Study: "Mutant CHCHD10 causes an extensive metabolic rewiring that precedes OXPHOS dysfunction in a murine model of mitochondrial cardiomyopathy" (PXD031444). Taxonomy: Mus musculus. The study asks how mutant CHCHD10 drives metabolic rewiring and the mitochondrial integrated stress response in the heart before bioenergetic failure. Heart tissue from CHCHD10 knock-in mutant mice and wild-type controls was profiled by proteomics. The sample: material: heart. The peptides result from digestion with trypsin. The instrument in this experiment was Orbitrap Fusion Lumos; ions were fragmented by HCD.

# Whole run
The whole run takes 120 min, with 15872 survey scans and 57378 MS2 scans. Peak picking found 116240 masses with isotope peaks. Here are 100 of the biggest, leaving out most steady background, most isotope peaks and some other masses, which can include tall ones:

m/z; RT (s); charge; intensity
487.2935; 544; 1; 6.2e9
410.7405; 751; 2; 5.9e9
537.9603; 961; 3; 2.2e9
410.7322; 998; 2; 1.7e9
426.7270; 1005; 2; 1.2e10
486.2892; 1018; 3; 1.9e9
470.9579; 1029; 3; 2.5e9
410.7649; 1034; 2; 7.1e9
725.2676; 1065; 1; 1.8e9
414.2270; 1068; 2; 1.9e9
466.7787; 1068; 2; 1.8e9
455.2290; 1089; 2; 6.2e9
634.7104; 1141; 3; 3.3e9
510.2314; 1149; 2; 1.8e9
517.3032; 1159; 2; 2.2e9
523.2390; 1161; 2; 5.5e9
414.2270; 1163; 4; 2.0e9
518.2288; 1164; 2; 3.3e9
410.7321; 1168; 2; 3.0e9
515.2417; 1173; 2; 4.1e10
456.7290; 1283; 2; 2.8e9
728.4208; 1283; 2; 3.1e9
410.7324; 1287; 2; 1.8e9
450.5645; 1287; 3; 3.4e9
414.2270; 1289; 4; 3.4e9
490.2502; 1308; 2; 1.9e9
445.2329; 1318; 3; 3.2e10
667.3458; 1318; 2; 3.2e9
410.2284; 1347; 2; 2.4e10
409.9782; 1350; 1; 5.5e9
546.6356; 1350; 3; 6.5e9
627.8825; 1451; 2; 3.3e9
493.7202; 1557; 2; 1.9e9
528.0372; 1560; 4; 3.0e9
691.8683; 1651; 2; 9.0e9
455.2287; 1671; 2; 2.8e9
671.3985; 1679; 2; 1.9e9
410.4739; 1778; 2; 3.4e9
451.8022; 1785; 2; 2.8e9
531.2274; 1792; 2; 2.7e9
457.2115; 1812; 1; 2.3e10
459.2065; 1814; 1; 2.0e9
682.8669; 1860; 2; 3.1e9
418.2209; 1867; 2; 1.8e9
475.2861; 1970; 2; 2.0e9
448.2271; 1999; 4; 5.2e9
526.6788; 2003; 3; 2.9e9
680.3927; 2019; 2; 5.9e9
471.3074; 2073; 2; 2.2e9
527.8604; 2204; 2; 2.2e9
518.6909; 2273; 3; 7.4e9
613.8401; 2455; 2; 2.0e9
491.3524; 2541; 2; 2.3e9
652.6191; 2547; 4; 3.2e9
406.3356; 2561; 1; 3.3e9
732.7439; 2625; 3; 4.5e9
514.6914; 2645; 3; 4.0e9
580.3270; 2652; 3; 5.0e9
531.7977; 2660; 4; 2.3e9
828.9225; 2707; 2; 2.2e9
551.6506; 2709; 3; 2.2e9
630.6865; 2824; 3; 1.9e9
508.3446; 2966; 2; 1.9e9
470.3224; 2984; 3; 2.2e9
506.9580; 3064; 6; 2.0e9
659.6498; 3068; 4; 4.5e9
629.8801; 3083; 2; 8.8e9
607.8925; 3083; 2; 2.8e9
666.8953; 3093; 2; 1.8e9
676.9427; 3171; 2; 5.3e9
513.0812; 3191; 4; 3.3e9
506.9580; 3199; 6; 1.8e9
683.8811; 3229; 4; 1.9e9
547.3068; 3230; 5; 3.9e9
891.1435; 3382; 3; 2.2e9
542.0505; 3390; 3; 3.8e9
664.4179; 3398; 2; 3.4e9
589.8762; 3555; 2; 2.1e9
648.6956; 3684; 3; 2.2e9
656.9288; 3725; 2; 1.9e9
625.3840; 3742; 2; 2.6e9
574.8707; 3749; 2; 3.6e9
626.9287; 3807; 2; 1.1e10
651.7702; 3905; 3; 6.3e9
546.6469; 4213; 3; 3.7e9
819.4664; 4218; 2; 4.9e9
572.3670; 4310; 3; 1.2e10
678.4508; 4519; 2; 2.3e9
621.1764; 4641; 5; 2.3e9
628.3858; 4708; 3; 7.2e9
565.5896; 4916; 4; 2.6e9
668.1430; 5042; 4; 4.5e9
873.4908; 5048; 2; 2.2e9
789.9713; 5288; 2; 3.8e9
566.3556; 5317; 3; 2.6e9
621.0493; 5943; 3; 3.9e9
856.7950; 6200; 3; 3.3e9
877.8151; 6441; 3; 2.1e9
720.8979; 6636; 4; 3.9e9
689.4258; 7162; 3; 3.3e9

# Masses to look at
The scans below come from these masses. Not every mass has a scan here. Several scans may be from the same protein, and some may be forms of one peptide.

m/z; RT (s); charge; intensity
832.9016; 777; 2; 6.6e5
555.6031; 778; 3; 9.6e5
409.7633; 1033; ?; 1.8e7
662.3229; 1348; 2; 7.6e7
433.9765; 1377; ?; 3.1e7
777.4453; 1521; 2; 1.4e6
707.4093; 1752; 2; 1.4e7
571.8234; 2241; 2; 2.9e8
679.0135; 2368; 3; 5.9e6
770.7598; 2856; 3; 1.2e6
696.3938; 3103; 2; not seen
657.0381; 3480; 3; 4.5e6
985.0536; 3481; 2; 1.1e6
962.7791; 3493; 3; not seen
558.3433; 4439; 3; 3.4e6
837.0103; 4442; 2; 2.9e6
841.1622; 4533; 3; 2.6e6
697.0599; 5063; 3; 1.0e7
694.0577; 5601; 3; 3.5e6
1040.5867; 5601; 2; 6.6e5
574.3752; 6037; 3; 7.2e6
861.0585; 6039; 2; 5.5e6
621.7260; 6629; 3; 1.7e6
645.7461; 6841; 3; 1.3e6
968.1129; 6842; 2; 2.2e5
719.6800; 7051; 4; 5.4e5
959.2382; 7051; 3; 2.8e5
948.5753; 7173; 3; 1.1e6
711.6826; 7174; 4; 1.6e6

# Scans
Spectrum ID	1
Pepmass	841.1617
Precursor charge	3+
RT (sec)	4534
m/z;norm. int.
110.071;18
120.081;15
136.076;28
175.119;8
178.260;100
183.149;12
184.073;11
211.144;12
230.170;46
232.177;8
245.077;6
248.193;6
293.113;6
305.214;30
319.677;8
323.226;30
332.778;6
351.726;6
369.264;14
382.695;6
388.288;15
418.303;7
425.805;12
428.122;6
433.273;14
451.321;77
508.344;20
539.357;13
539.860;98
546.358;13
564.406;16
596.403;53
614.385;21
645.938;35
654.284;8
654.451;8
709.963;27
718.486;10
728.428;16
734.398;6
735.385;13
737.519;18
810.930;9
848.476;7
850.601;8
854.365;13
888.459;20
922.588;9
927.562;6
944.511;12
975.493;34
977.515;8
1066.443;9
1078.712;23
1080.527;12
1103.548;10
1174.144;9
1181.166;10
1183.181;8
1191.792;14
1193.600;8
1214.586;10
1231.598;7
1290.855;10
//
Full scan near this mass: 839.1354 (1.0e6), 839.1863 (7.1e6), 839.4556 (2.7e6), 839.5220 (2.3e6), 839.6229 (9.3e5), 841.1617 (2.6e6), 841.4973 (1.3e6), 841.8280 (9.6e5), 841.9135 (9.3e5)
Peptide: [TMTpro]-K[TMTpro]LLDLVQQSC[Carbamidomethyl]NYK[TMTpro], probability 0.99
Protein: NHP2-like protein 1 (Snu13, Q9D0T1)
Labelled peaks: 136.076 [imm(Y)] | 305.214 [cleaved tag] | 369.264 [b1++] | 425.805 [b2++] | 451.321 [y1] | 539.860 [b4++] | 596.403 [b5++] | 614.385 [y2] | 645.938 [b6++] | 709.963 [b7++] | 728.428 [y3] | 737.519 [b1] | 850.601 [b2] | 888.459 [y4] | 975.493 [y5] | 1078.712 [b4] | 1103.548 [y6] | 1191.792 [b5] | 1214.586 [y7-NH3] | 1231.598 [y7] | 1290.855 [b6]

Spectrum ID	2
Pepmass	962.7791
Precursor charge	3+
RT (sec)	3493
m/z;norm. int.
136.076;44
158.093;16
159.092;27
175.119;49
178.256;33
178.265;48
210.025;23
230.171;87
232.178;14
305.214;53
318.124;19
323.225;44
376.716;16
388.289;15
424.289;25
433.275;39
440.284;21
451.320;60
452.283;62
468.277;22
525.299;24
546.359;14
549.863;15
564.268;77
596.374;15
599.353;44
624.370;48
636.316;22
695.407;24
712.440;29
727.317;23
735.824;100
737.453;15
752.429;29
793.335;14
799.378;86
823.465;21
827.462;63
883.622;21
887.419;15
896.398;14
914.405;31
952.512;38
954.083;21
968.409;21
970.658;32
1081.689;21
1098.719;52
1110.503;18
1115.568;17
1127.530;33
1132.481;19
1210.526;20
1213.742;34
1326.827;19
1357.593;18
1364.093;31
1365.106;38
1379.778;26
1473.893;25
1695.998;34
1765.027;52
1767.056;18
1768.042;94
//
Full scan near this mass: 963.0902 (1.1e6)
Peptide: [TMTpro]-YGVAGAEYWDNNDGRDYSLTC[Carbamidomethyl]R, probability 0.99
Protein: Protein phosphatase 1 regulatory subunit (Ppp1r3d, A2AJW4)
Labelled peaks: 136.076 [imm(Y)] | 158.093 [y1-NH3] | 159.092 [imm(W)] | 175.119 [y1] | 305.214 [cleaved tag] | 318.124 [y2-NH3] | 440.284 [a1] | 468.277 [b1] | 525.299 [b2] | 564.268 [y9++] | 596.374 [a3] | 624.370 [b3] | 636.316 [y5] | 695.407 [b4] | 727.317 [y12-NH3++] | 735.824 [y12++] | 752.429 [b5] | 793.335 [y13++] | 799.378 [y6] | 823.465 [b6] | 896.398 [y7-H2O] | 914.405 [y7] | 952.512 [b7] | 1110.503 [y9-NH3] | 1115.568 [b8] | 1127.530 [y9]

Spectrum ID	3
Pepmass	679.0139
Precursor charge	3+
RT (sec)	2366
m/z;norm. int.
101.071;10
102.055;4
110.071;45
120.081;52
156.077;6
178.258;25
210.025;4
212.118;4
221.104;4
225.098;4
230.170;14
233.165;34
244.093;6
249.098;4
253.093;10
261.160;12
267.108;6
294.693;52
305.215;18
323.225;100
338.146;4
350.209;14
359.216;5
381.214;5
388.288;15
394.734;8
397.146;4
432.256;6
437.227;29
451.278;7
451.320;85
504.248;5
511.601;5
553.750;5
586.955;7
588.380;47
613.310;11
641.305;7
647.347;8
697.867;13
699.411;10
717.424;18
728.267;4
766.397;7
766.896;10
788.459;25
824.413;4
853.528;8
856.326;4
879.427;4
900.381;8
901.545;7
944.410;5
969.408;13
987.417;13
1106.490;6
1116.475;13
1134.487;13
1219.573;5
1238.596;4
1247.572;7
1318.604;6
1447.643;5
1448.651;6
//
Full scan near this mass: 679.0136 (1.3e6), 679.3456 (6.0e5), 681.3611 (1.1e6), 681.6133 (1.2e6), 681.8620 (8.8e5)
Peptide: FLQDHGSDSFLAEHK[TMTpro], probability 0.99
Protein: Peptidyl-prolyl cis-trans isomerase FKBP3 (Fkbp3, Q62446)
Labelled peaks: 101.071 [imm(Q)] | 102.055 [imm(E)] | 110.071 [imm(H)] | 120.081 [imm(F)] | 225.098 [internal-DH-CO] | 233.165 [a2] | 244.093 [internal-QD] | 249.098 [internal-EH-H2O] | 253.093 [internal-DH] | 261.160 [b2] | 267.108 [internal-EH] | 294.693 [y2++] | 305.215 [cleaved tag] | 338.146 [internal-AEH] | 350.209 [y3-H2O++] | 359.216 [y3++] | 394.734 [y4++] | 397.146 [internal-DHGS] | 451.278 [y5++] | 451.320 [y1] | 504.248 [b4] | 588.380 [y2] | 613.310 [a5] | 641.305 [b5] | 697.867 [y10++] | 699.411 [y3-H2O] | 717.424 [y3] | 766.397 [y11++] | 766.896 [y11++ M+1] | 788.459 [y4] | 879.427 [y13-NH3++] | 900.381 [b8] | 901.545 [y5] | 969.408 [b9-H2O] | 987.417 [b9] | 1106.490 [a10] | 1116.475 [b10-H2O] | 1134.487 [b10] | 1219.573 [a11] | 1247.572 [b11] | 1318.604 [b12] | 1447.643 [b13] | 1448.651 [b13 M+1]

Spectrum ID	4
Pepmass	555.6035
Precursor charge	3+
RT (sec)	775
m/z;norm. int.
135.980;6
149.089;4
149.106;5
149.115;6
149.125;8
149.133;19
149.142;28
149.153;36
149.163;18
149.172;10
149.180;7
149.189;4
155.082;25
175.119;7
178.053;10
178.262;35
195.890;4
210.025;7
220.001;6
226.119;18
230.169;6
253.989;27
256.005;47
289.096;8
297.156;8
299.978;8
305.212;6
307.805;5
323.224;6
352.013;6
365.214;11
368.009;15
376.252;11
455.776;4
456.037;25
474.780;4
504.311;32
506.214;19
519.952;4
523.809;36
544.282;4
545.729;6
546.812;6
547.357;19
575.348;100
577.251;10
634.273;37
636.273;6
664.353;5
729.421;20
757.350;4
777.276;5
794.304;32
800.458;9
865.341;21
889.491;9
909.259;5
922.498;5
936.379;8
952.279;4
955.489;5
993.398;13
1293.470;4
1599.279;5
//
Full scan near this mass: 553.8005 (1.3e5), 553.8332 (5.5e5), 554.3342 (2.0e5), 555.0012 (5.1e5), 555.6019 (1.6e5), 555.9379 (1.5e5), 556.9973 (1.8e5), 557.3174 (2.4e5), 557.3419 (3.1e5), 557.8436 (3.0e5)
Peptide: [TMTpro]-AAGAPGAAC[Carbamidomethyl]GAGC[Carbamidomethyl]NR, probability 0.99
Protein: Protein phosphatase 1 regulatory subunit (Ppp1r3d, A2AJW4)
Labelled peaks: 175.119 [y1] | 226.119 [internal-GAP] | 289.096 [internal-AC[Carbamidomethyl]G] | 297.156 [internal-AGAP] | 305.212 [cleaved tag] | 376.252 [b1] | 504.311 [b3] | 506.214 [y4] | 545.729 [y11++] | 575.348 [b4] | 577.251 [y5] | 634.273 [y6] | 729.421 [b6] | 777.276 [y7-NH3] | 794.304 [y7] | 800.458 [b7] | 865.341 [y8] | 936.379 [y9] | 993.398 [y10]

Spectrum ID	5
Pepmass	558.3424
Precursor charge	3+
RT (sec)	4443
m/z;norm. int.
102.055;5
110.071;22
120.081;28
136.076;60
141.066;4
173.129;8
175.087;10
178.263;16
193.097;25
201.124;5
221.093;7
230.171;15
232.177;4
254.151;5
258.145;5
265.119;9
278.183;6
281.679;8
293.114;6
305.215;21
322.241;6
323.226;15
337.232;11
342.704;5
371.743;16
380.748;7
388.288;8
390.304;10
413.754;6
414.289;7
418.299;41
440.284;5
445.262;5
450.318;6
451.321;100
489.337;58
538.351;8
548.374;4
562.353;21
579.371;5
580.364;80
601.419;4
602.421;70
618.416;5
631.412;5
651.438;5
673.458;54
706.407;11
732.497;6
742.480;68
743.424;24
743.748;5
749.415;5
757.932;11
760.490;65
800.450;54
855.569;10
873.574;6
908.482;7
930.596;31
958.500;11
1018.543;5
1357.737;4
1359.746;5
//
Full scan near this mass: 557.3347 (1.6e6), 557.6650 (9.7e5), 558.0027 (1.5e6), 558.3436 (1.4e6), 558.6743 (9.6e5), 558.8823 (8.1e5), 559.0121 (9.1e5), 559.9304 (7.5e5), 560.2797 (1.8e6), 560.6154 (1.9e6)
Peptide: [TMTpro]-LALASLGYEK[TMTpro], probability 0.99
Protein: Programmed cell death 6-interacting protein (Pdcd6ip, Q9WU78)
Labelled peaks: 102.055 [imm(E)] | 136.076 [imm(Y)] | 173.129 [internal-SL-CO] | 193.097 [internal-GY-CO] | 201.124 [internal-SL] | 221.093 [internal-GY] | 258.145 [internal-SLG] | 265.119 [internal-YE-CO] | 281.679 [y2-H2O++] | 293.114 [internal-YE] | 305.215 [cleaved tag] | 390.304 [a1] | 418.299 [b1] | 451.321 [y1] | 489.337 [b2] | 562.353 [y2-H2O] | 580.364 [y2] | 602.421 [b3] | 673.458 [b4] | 732.497 [a5] | 742.480 [b5-H2O] | 743.424 [y3] | 760.490 [b5] | 800.450 [y4] | 855.569 [b6-H2O] | 873.574 [b6] | 930.596 [b7]

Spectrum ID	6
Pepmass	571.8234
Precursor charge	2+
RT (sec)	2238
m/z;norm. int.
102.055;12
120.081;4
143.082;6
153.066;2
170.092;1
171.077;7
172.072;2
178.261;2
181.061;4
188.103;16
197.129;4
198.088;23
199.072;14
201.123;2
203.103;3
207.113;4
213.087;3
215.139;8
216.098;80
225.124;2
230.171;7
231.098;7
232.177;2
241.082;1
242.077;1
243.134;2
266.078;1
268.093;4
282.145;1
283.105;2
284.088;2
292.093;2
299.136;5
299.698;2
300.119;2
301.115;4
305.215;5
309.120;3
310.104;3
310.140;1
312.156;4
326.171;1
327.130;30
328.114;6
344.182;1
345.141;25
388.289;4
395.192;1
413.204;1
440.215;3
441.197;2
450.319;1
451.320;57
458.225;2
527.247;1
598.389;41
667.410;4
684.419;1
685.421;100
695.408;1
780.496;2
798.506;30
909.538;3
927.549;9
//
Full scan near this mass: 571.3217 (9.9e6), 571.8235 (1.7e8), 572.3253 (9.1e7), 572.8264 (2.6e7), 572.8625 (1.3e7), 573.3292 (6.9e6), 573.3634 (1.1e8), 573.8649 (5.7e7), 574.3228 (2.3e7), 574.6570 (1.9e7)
Peptide: [Acetyl]-NSTLSFK[TMTpro], probability 0.55; or [Acetyl]-NSTLFSK[TMTpro], probability 0.15
Two adjacent residues could be the other way round.
Labelled peaks (first sequence): 120.081 [imm(F)] | 197.129 [internal-TL-H2O] | 201.123 [internal-LS] | 215.139 [internal-TL] | 216.098 [a2] | 305.215 [cleaved tag] | 327.130 [b3-H2O] | 328.114 [b3-NH3] | 345.141 [b3] | 440.215 [b4-H2O] | 441.197 [b4-NH3] | 451.320 [y1] | 458.225 [b4] | 527.247 [b5-H2O] | 598.389 [y2] | 667.410 [y3-H2O] | 685.421 [y3] | 780.496 [y4-H2O] | 798.506 [y4]

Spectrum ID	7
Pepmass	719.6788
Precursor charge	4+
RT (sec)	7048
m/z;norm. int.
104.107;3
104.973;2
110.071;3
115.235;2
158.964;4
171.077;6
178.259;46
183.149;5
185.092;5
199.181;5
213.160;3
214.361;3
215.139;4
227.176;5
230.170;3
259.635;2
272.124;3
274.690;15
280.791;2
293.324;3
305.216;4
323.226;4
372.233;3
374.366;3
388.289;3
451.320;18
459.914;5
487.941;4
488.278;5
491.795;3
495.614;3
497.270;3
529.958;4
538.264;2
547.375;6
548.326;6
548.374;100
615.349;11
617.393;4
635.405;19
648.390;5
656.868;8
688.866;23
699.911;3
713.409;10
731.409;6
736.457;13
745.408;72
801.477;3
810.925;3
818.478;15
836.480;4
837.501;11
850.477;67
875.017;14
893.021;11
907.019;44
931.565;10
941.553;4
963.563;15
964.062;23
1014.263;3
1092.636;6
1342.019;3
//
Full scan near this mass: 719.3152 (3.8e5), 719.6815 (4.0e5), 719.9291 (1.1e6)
Peptide: [TMTpro]-ELTLM[Oxidation]ALHM[Oxidation]IPLILLTTSPK[TMTpro], probability 0.99
Protein: NADH-ubiquinone oxidoreductase chain 4 (Mtnd4, P03911)
Labelled peaks: 110.071 [imm(H)] | 185.092 [internal-SP] | 199.181 [internal-LI-CO] | 215.139 [internal-LT] | 227.176 [internal-LI] | 274.690 [y2++] | 305.216 [cleaved tag] | 451.320 [y1] | 548.374 [y2] | 615.349 [b8++] | 617.393 [y3-H2O] | 635.405 [y3] | 648.390 [b3] | 688.866 [b9++] | 736.457 [y4] | 745.408 [b10++] | 837.501 [y5] | 850.477 [b12++] | 907.019 [b13++] | 963.563 [b14++] | 964.062 [b14++ M+1] | 1092.636 [b7]

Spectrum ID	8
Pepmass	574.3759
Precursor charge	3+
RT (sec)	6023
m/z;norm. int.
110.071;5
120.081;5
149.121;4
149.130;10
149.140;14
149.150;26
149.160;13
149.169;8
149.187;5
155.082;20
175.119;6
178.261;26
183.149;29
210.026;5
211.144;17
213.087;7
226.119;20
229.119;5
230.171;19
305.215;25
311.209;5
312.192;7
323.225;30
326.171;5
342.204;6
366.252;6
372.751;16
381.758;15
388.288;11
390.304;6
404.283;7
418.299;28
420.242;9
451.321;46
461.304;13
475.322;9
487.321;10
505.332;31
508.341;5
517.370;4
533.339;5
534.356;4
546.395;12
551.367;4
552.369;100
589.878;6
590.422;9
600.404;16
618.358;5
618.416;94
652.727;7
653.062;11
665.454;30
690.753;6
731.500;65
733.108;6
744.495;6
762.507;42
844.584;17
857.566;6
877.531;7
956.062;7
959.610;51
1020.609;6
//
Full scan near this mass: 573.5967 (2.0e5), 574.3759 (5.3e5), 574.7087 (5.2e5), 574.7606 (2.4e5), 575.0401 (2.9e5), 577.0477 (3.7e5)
Peptide: [TMTpro]-ISIILDPLTK[TMTpro], probability 0.99
Protein: NADH-ubiquinone oxidoreductase chain 4 (Mtnd4, P03911)
Labelled peaks: 183.149 [internal-PL-CO] | 211.144 [internal-PL] | 213.087 [internal-DP] | 229.119 [internal-LD] | 305.215 [cleaved tag] | 312.192 [internal-PLT] | 326.171 [internal-LDP] | 342.204 [internal-ILD] | 372.751 [y4-H2O++] | 381.758 [y4++] | 390.304 [a1] | 418.299 [b1] | 451.321 [y1] | 487.321 [b2-H2O] | 505.332 [b2] | 534.356 [y2-H2O] | 552.369 [y2] | 590.422 [a3] | 600.404 [b3-H2O] | 618.416 [b3] | 665.454 [y3] | 731.500 [b4] | 744.495 [y4-H2O] | 762.507 [y4] | 844.584 [b5] | 877.531 [y5] | 959.610 [b6]

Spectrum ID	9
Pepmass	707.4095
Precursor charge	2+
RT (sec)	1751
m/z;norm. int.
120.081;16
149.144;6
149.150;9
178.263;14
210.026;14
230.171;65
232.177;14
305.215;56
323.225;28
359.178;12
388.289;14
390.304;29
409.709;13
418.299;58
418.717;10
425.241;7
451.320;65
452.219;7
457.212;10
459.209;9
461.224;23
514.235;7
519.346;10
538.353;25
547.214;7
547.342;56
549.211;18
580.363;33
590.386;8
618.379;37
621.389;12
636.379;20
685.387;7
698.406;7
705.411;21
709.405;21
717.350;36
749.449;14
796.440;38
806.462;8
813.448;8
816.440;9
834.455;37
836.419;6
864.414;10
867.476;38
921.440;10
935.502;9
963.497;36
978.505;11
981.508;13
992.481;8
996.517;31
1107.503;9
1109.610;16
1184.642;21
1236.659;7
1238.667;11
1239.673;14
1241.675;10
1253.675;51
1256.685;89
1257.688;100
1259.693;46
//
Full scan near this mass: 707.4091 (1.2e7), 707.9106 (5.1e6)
Peptide: [TMTpro]-LEASEEK[TMTpro], probability 0.99
Protein: Histidine--tRNA ligase, cytoplasmic (Hars1, Q61035)
Labelled peaks: 305.215 [cleaved tag] | 390.304 [a1] | 418.299 [b1] | 425.241 [y5-H2O++] | 451.320 [y1] | 519.346 [a2] | 547.342 [b2] | 580.363 [y2] | 590.386 [a3] | 618.379 [b3] | 698.406 [precursor-H2O++] | 705.411 [b4] | 709.405 [y3] | 796.440 [y4] | 806.462 [a5] | 816.440 [b5-H2O] | 834.455 [b5] | 867.476 [y5] | 935.502 [a6] | 963.497 [b6] | 978.505 [y6-H2O] | 996.517 [y6]

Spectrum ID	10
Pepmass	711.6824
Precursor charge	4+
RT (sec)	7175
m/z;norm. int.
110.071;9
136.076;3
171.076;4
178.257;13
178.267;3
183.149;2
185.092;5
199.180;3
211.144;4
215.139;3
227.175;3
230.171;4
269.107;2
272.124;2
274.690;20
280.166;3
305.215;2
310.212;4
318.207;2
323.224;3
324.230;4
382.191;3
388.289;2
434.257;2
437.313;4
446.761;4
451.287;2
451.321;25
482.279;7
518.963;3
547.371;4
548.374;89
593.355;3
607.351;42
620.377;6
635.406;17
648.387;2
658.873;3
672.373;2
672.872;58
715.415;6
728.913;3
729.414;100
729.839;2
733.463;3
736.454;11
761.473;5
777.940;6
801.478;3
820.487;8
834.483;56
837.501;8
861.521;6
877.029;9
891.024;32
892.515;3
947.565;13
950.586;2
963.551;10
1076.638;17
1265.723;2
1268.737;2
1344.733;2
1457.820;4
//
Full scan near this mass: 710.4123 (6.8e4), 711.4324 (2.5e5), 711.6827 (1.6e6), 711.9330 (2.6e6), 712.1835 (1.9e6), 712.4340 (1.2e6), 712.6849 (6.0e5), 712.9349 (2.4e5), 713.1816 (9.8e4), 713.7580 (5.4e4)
Compared with scan 7, the neutral mass is about 31.99 Da lighter. Shared peaks include scan 7's b3, y1, y2, y2++, y3, y4 and y5. Moved by the same mass, divided by the ion's charge: that scan's b9++ to 672.872, b10++ to 729.414, b12++ to 834.483, b13++ to 891.024, b14++ to 947.565.
Peptide: [TMTpro]-ELTLMALHMIPLILLTTSPK[TMTpro], probability 0.99
Protein: NADH-ubiquinone oxidoreductase chain 4 (Mtnd4, P03911)
Labelled peaks: 110.071 [imm(H)] | 183.149 [internal-IP-CO] | 185.092 [internal-SP] | 199.180 [internal-LI-CO] | 211.144 [internal-IP] | 215.139 [internal-LT] | 227.175 [internal-LI] | 269.107 [internal-HM] | 274.690 [y2++] | 305.215 [cleaved tag] | 318.207 [y3++] | 324.230 [internal-IPL] | 382.191 [internal-LHM] | 434.257 [b1] | 437.313 [internal-IPLI] | 451.321 [y1] | 548.374 [y2] | 607.351 [b8++] | 635.406 [y3] | 648.387 [b3] | 672.872 [b9++] | 729.414 [b10++] | 736.454 [y4] | 761.473 [b4] | 777.940 [b11++] | 834.483 [b12++] | 837.501 [y5] | 891.024 [b13++] | 892.515 [b5] | 947.565 [b14++] | 950.586 [y6] | 963.551 [b6] | 1076.638 [b7] | 1344.733 [b9] | 1457.820 [b10]

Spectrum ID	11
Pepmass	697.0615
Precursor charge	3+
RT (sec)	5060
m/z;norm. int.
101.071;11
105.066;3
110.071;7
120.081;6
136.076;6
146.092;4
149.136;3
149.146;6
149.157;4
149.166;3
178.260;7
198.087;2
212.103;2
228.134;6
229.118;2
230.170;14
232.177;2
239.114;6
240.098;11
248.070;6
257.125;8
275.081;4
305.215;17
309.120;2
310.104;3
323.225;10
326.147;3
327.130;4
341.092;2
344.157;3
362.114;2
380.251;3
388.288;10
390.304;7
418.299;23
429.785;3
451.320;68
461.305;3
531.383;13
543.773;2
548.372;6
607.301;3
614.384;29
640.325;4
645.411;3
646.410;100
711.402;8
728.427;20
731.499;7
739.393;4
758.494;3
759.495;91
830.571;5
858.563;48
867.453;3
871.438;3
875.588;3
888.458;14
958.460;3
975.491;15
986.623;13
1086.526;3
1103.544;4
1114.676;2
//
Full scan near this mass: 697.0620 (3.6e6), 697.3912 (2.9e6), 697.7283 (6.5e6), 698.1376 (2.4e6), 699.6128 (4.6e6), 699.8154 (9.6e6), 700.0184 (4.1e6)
Relative to scan 1, the neutral mass is about 432.30 Da lighter. Recurring here: scan 1's y1, y2, y3, y4, y5 and y6. Shifted by that mass: that scan's b2 to 418.299 (b1 here), b4 to 646.410 (b3 here), b5 to 759.495 (b4 here), b6 to 858.563 (b5 here).
Peptide: [TMTpro]-LLDLVQQSC[Carbamidomethyl]NYK[TMTpro], probability 0.99
Protein: NHP2-like protein 1 (Snu13, Q9D0T1)
Labelled peaks: 101.071 [imm(Q)] | 136.076 [imm(Y)] | 228.134 [internal-VQ] | 229.118 [internal-LD] | 248.070 [internal-SC[Carbamidomethyl]] | 257.125 [internal-QQ] | 275.081 [internal-C[Carbamidomethyl]N] | 305.215 [cleaved tag] | 326.147 [internal-QQS-H2O] | 344.157 [internal-QQS] | 362.114 [internal-SC[Carbamidomethyl]N] | 390.304 [a1] | 418.299 [b1] | 451.320 [y1] | 531.383 [b2] | 607.301 [y7-H2O++] | 614.384 [y2] | 646.410 [b3] | 711.402 [y3-NH3] | 728.427 [y3] | 731.499 [a4] | 759.495 [b4] | 830.571 [a5] | 858.563 [b5] | 871.438 [y4-NH3] | 888.458 [y4] | 958.460 [y5-NH3] | 975.491 [y5] | 986.623 [b6] | 1086.526 [y6-NH3] | 1103.544 [y6] | 1114.676 [b7]

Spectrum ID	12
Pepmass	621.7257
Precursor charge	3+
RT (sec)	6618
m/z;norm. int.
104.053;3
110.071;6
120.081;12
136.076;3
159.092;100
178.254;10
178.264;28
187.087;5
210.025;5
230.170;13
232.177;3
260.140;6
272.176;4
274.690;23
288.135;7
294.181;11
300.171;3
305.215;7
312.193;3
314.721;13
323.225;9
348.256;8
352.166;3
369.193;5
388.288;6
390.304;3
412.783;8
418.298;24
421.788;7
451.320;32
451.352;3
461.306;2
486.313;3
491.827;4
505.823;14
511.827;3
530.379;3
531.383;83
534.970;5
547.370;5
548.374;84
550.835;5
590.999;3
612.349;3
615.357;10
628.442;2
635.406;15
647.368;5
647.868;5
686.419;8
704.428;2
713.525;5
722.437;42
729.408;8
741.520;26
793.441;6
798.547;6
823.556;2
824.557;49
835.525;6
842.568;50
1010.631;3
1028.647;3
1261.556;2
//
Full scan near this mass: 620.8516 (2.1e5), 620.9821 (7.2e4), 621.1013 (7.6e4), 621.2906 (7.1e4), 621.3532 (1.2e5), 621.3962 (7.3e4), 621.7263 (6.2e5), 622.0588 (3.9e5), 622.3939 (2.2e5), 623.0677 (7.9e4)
Peptide: [TMTpro]-LLPLTWLSSPK[TMTpro], probability 0.99
Protein: NADH-ubiquinone oxidoreductase chain 4 (Mtnd4, P03911)
Labelled peaks: 159.092 [imm(W)] | 260.140 [internal-TW-CO] | 272.176 [internal-WL-CO] | 274.690 [y2++] | 288.135 [internal-TW] | 294.181 [internal-PLT-H2O] | 300.171 [internal-WL] | 305.215 [cleaved tag] | 312.193 [internal-PLT] | 390.304 [a1] | 418.298 [b1] | 451.320 [y1] | 531.383 [b2] | 548.374 [y2] | 628.442 [b3] | 635.406 [y3] | 704.428 [y4-H2O] | 713.525 [a4] | 722.437 [y4] | 741.520 [b4] | 824.557 [b5-H2O] | 835.525 [y5] | 842.568 [b5] | 1010.631 [b6-H2O] | 1028.647 [b6]

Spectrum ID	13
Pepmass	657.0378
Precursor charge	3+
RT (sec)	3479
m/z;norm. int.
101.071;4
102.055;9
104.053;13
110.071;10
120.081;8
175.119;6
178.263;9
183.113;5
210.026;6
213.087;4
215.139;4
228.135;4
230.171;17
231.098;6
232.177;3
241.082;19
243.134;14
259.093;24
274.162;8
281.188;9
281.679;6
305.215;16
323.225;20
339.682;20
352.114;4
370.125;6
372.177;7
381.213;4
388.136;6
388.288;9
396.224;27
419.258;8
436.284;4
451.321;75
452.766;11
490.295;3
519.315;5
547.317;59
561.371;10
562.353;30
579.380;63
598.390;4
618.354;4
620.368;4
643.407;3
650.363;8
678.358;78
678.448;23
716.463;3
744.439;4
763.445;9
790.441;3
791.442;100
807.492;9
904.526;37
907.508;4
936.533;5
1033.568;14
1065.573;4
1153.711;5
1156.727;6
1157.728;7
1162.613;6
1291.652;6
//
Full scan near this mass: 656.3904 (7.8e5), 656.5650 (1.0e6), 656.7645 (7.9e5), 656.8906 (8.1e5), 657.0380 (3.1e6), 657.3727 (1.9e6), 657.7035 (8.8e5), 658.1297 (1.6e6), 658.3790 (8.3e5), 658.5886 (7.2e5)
Peptide: [TMTpro]-NQMLIEEEVQK[TMTpro], probability 0.99
Protein: Ubiquitin carboxyl-terminal hydrolase isozyme L5 (Uchl5, Q9WUP7)
Labelled peaks: 101.071 [imm(Q)] | 102.055 [imm(E)] | 104.053 [imm(M)] | 215.139 [internal-IE-CO] | 228.135 [internal-VQ] | 231.098 [internal-EE-CO] | 241.082 [internal-EE-H2O] | 243.134 [internal-IE] | 259.093 [internal-EE] | 281.679 [y2-NH3++] | 305.215 [cleaved tag] | 370.125 [internal-EEE-H2O] | 372.177 [internal-IEE] | 388.136 [internal-EEE] | 419.258 [b1] | 451.321 [y1] | 547.317 [b2] | 561.371 [y2-H2O] | 562.353 [y2-NH3] | 579.380 [y2] | 650.363 [a3] | 678.358 [b3] | 678.448 [y3] | 763.445 [a4] | 791.442 [b4] | 807.492 [y4] | 904.526 [b5] | 936.533 [y5] | 1033.568 [b6] | 1065.573 [y6] | 1162.613 [b7] | 1291.652 [b8]

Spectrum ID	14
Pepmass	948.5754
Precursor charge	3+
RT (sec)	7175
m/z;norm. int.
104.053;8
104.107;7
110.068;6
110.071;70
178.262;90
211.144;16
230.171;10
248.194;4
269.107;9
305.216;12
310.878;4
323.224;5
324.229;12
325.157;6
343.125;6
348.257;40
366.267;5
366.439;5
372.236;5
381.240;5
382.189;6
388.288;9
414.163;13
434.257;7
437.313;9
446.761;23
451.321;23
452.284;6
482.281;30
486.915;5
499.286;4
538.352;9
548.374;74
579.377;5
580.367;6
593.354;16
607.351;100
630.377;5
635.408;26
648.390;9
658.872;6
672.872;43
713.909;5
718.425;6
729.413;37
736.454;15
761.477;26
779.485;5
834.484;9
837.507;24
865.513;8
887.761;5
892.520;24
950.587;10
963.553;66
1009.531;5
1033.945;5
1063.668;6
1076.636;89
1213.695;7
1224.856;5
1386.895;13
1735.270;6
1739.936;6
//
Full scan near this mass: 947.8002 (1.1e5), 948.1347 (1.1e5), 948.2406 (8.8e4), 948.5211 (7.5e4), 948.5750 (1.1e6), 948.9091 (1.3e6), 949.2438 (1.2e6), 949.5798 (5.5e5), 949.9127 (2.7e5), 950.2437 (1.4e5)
The same neutral mass as scan 10, in a different charge state and at about the same time. Shared peaks include that scan's b10++, b12++, y1, y2, y3, y4, y5 and y6.
Peptide: [TMTpro]-ELTLMALHMIPLILLTTSPK[TMTpro], probability 0.99
Protein: NADH-ubiquinone oxidoreductase chain 4 (Mtnd4, P03911)
Labelled peaks: 104.053 [imm(M)] | 110.071 [imm(H)] | 211.144 [internal-IP] | 269.107 [internal-HM] | 305.216 [cleaved tag] | 324.229 [internal-IPL] | 382.189 [internal-LHM] | 434.257 [b1] | 437.313 [internal-IPLI] | 451.321 [y1] | 548.374 [y2] | 580.367 [y8-NH3++] | 607.351 [b8++] | 630.377 [b3-H2O] | 635.408 [y3] | 648.390 [b3] | 672.872 [b9++] | 729.413 [b10++] | 736.454 [y4] | 761.477 [b4] | 834.484 [b12++] | 837.507 [y5] | 892.520 [b5] | 950.587 [y6] | 963.553 [b6] | 1063.668 [y7] | 1076.636 [b7] | 1213.695 [b8] | 1386.895 [y10]

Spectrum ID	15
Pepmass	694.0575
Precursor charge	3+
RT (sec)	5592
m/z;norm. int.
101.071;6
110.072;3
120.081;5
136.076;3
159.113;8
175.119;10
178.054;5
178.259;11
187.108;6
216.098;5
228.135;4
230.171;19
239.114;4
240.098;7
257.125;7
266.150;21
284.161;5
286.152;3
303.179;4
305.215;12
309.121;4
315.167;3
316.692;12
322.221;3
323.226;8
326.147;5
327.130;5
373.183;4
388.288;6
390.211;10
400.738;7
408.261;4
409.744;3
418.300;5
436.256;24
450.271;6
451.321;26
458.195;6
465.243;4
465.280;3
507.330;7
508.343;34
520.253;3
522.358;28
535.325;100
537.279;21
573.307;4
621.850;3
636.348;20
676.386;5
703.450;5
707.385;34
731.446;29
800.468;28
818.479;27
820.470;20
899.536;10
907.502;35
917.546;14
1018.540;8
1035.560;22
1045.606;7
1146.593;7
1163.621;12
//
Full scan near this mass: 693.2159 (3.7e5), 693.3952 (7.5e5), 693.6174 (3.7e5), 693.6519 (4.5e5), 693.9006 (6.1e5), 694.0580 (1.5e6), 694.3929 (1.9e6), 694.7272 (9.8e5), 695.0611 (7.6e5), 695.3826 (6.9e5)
Peptide: [TMTpro]-MVPVSVQQSLAVFSQR, probability 0.99
Protein: Programmed cell death 6-interacting protein (Pdcd6ip, Q9WU78)
Labelled peaks: 101.071 [imm(Q)] | 120.081 [imm(F)] | 159.113 [internal-VS-CO] | 175.119 [y1] | 187.108 [internal-VS] | 216.098 [internal-QS] | 228.135 [internal-VQ] | 257.125 [internal-QQ] | 266.150 [internal-PVS-H2O] | 284.161 [internal-PVS] | 286.152 [y2-NH3] | 303.179 [y2] | 305.215 [cleaved tag] | 315.167 [internal-SVQ] | 373.183 [y3-NH3] | 390.211 [y3] | 408.261 [a1] | 436.256 [b1] | 507.330 [a2] | 520.253 [y4-NH3] | 535.325 [b2] | 537.279 [y4] | 573.307 [y10-H2O++] | 636.348 [y5] | 703.450 [a4] | 707.385 [y6] | 731.446 [b4] | 800.468 [b5-H2O] | 818.479 [b5] | 820.470 [y7] | 899.536 [b6-H2O] | 907.502 [y8] | 917.546 [b6] | 1018.540 [y9-NH3] | 1035.560 [y9] | 1045.606 [b7] | 1146.593 [y10-NH3] | 1163.621 [y10]

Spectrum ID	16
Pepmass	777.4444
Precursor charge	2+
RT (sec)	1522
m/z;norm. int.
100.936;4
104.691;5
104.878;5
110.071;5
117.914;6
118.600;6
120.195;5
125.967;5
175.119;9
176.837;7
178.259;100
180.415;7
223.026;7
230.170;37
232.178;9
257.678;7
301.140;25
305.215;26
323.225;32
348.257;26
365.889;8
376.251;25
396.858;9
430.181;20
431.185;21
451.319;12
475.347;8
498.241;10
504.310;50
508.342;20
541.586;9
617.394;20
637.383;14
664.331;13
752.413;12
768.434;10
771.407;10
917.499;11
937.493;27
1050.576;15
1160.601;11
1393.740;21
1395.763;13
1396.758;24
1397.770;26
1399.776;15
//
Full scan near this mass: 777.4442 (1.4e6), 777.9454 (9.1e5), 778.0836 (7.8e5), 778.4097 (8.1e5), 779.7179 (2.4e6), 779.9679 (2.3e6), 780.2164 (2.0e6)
Peptide: [TMTpro]-AQLGQDEGK[TMTpro], probability 0.99
Protein: Histidine--tRNA ligase, cytoplasmic (Hars1, Q61035)
Labelled peaks: 305.215 [cleaved tag] | 348.257 [a1] | 376.251 [b1] | 451.319 [y1] | 504.310 [b2] | 508.342 [y2] | 617.394 [b3] | 637.383 [y3] | 752.413 [y4] | 768.434 [precursor-H2O++] | 917.499 [b6] | 937.493 [y6] | 1050.576 [y7]

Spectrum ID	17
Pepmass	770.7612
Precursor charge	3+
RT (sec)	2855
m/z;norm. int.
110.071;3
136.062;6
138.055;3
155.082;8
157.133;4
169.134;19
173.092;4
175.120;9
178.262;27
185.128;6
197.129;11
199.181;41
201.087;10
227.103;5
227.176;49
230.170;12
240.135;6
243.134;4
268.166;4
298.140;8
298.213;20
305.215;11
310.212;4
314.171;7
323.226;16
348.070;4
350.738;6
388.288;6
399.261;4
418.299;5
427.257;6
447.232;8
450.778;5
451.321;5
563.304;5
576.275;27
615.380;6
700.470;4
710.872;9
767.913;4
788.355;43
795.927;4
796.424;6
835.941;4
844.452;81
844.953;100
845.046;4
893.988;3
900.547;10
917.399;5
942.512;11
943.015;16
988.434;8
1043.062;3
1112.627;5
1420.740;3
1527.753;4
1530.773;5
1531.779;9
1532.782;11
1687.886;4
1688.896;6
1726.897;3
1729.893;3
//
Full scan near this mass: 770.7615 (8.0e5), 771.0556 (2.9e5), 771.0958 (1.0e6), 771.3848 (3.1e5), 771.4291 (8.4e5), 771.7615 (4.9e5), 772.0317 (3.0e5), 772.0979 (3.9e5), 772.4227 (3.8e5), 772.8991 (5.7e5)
Peptide: LLAEPVPGIK[TMTpro]AEPDESNAR, probability 0.99
Protein: Ubiquitin-conjugating enzyme E2 N (Ube2n, P61089)
Labelled peaks: 155.082 [internal-PG] | 157.133 [internal-LA-CO] | 169.134 [internal-PV-CO] | 173.092 [internal-AE-CO] | 175.120 [y1] | 185.128 [internal-LA] | 197.129 [internal-PV] | 199.181 [a2] | 201.087 [internal-AE] | 227.103 [internal-EP] | 227.176 [b2] | 268.166 [internal-PGI] | 298.140 [internal-AEP] | 298.213 [b3] | 305.215 [cleaved tag] | 314.171 [internal-LAE] | 399.261 [a4] | 427.257 [b4] | 447.232 [y4] | 576.275 [y5] | 700.470 [internal-PGIK[TMTpro]] | 710.872 [y10++] | 788.355 [y7] | 795.927 [y12++] | 796.424 [y12++ M+1] | 835.941 [y13-NH3++] | 844.452 [y13++] | 844.953 [y13++ M+1] | 893.988 [y14++] | 900.547 [internal-PGIK[TMTpro]AE] | 917.399 [y8] | 942.512 [y15++] | 943.015 [y15++ M+1] | 988.434 [y9] | 1420.740 [y10] | 1687.886 [y13] | 1688.896 [y13 M+1]

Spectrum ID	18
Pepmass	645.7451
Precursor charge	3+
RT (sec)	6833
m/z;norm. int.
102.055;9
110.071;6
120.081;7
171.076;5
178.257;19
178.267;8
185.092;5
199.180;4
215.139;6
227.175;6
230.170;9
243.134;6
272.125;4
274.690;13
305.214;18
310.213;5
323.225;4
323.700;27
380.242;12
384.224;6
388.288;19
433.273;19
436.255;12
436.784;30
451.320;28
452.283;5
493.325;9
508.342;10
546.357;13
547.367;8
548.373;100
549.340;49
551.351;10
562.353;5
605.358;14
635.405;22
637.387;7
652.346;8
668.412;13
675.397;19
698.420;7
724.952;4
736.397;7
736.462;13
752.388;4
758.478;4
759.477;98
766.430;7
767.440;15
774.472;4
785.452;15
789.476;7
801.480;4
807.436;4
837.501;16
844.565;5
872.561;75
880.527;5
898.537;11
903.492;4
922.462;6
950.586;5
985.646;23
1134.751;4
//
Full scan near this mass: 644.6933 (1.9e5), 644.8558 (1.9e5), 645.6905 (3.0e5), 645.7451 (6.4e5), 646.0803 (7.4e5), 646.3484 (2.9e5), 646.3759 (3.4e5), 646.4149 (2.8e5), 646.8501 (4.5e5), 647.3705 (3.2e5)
Compared with scan 10, this peptide measures about 908.49 Da lighter. Shared peaks include that scan's y1, y2, y2++, y3, y5 and y6. Shifted by that mass: that scan's b9 to 436.255 (b1 here), b10 to 549.340 (b2 here).
Peptide: [TMTpro]-MIPLILLTTSPK[TMTpro], probability 0.99
Protein: NADH-ubiquinone oxidoreductase chain 4 (Mtnd4, P03911)
Labelled peaks: 185.092 [internal-SP] | 199.180 [internal-LI-CO] | 215.139 [internal-LT] | 227.175 [internal-LI] | 274.690 [y2++] | 305.214 [cleaved tag] | 436.255 [b1] | 451.320 [y1] | 548.373 [y2] | 549.340 [b2] | 635.405 [y3] | 759.477 [b4] | 837.501 [y5] | 844.565 [a5] | 872.561 [b5] | 950.586 [y6] | 985.646 [b6]

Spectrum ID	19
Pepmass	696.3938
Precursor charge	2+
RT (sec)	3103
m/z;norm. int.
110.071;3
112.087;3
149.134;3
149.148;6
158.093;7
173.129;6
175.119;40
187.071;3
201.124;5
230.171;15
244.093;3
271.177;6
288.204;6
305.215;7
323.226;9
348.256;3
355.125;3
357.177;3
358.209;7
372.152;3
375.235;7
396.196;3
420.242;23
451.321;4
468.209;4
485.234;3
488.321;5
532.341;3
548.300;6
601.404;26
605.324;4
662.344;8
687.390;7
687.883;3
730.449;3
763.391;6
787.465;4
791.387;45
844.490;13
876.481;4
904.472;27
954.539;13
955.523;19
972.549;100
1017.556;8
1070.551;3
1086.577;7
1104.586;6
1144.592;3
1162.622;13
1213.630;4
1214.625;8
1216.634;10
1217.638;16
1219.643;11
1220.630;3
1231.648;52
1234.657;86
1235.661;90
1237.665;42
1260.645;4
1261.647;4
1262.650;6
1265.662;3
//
Peptide: [TMTpro]-DQGGELLSLR, probability 0.99
Protein: Histidine--tRNA ligase, cytoplasmic (Hars1, Q61035) (or a close relative)
Labelled peaks: 112.087 [imm(R-NH3)] | 158.093 [y1-NH3] | 173.129 [internal-LS-CO] | 175.119 [y1] | 187.071 [internal-GE] | 201.124 [internal-LS] | 244.093 [internal-GGE] | 271.177 [y2-NH3] | 288.204 [y2] | 305.215 [cleaved tag] | 357.177 [internal-GGEL] | 358.209 [y3-NH3] | 372.152 [internal-QGGE] | 375.235 [y3] | 420.242 [b1] | 488.321 [y4] | 548.300 [b2] | 601.404 [y5] | 605.324 [b3] | 662.344 [b4] | 687.390 [precursor-H2O++] | 687.883 [precursor-NH3++] | 730.449 [y6] | 763.391 [a5] | 787.465 [y7] | 791.387 [b5] | 844.490 [y8] | 876.481 [a6] | 904.472 [b6] | 954.539 [y9-H2O] | 955.523 [y9-NH3] | 972.549 [y9] | 1017.556 [b7] | 1086.577 [b8-H2O] | 1104.586 [b8]

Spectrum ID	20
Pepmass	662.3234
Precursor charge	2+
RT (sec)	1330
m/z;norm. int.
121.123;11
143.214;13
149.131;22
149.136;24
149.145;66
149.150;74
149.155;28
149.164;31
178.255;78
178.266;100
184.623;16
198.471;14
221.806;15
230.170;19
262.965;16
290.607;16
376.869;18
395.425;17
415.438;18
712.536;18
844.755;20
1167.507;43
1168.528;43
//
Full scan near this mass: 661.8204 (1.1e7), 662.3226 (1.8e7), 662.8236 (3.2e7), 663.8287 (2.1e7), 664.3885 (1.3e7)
Peptide: unassigned

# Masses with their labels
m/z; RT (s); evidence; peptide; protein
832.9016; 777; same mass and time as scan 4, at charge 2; [TMTpro]-AAGAPGAAC[Carbamidomethyl]GAGC[Carbamidomethyl]NR; Ppp1r3d
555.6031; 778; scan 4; [TMTpro]-AAGAPGAAC[Carbamidomethyl]GAGC[Carbamidomethyl]NR; Ppp1r3d
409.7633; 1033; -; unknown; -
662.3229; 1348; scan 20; unknown; -
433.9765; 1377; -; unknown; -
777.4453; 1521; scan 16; [TMTpro]-AQLGQDEGK[TMTpro]; Hars1
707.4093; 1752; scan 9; [TMTpro]-LEASEEK[TMTpro]; Hars1
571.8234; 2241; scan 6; [Acetyl]-NSTLSFK[TMTpro] (uncertain); -
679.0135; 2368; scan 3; FLQDHGSDSFLAEHK[TMTpro]; Fkbp3
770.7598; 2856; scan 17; LLAEPVPGIK[TMTpro]AEPDESNAR; Ube2n
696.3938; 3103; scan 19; [TMTpro]-DQGGELLSLR; Hars1 (or a close relative)
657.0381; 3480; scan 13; [TMTpro]-NQMLIEEEVQK[TMTpro]; Uchl5
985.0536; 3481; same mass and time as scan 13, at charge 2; [TMTpro]-NQMLIEEEVQK[TMTpro]; Uchl5
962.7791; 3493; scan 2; [TMTpro]-YGVAGAEYWDNNDGRDYSLTC[Carbamidomethyl]R; Ppp1r3d
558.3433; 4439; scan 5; [TMTpro]-LALASLGYEK[TMTpro]; Pdcd6ip
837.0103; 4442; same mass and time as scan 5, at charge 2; [TMTpro]-LALASLGYEK[TMTpro]; Pdcd6ip
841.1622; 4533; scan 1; [TMTpro]-K[TMTpro]LLDLVQQSC[Carbamidomethyl]NYK[TMTpro]; Snu13
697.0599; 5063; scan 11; [TMTpro]-LLDLVQQSC[Carbamidomethyl]NYK[TMTpro]; Snu13
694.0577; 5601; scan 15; [TMTpro]-MVPVSVQQSLAVFSQR; Pdcd6ip
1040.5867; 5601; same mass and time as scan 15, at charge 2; [TMTpro]-MVPVSVQQSLAVFSQR; Pdcd6ip
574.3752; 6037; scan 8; [TMTpro]-ISIILDPLTK[TMTpro]; Mtnd4
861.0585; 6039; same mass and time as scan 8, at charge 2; [TMTpro]-ISIILDPLTK[TMTpro]; Mtnd4
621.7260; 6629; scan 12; [TMTpro]-LLPLTWLSSPK[TMTpro]; Mtnd4
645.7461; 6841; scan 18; [TMTpro]-MIPLILLTTSPK[TMTpro]; Mtnd4
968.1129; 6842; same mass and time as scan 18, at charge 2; [TMTpro]-MIPLILLTTSPK[TMTpro]; Mtnd4
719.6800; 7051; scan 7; [TMTpro]-ELTLM[Oxidation]ALHM[Oxidation]IPLILLTTSPK[TMTpro]; Mtnd4
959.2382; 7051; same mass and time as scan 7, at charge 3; [TMTpro]-ELTLM[Oxidation]ALHM[Oxidation]IPLILLTTSPK[TMTpro]; Mtnd4
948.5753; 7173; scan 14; [TMTpro]-ELTLMALHMIPLILLTTSPK[TMTpro]; Mtnd4
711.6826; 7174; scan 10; [TMTpro]-ELTLMALHMIPLILLTTSPK[TMTpro]; Mtnd4

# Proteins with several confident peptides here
- Scans 1 and 11: 2 peptides of NHP2-like protein 1 (Snu13, Q9D0T1). These scans cover residues 21-33 of its 128 residues.
- Scans 2 and 4: 2 peptides of Protein phosphatase 1 regulatory subunit (Ppp1r3d, A2AJW4). These scans cover residues 65-79 and 239-260 of its 279 residues.
- Scans 5 and 15: 2 peptides of Programmed cell death 6-interacting protein (Pdcd6ip, Q9WU78). These scans cover residues 111-120 and 358-373 of its 869 residues.
- Scans 7, 8, 10, 12, 14 and 18: 4 peptides of NADH-ubiquinone oxidoreductase chain 4 (Mtnd4, P03911). These scans cover residues 11-21, 246-255 and 433-452 of its 459 residues.
- Scans 9, 16 and 19: 3 peptides of Histidine--tRNA ligase, cytoplasmic (Hars1, Q61035). These scans cover residues 43-51, 119-128 and 397-403 of its 509 residues. 1 of the peptides could also come from a close relative.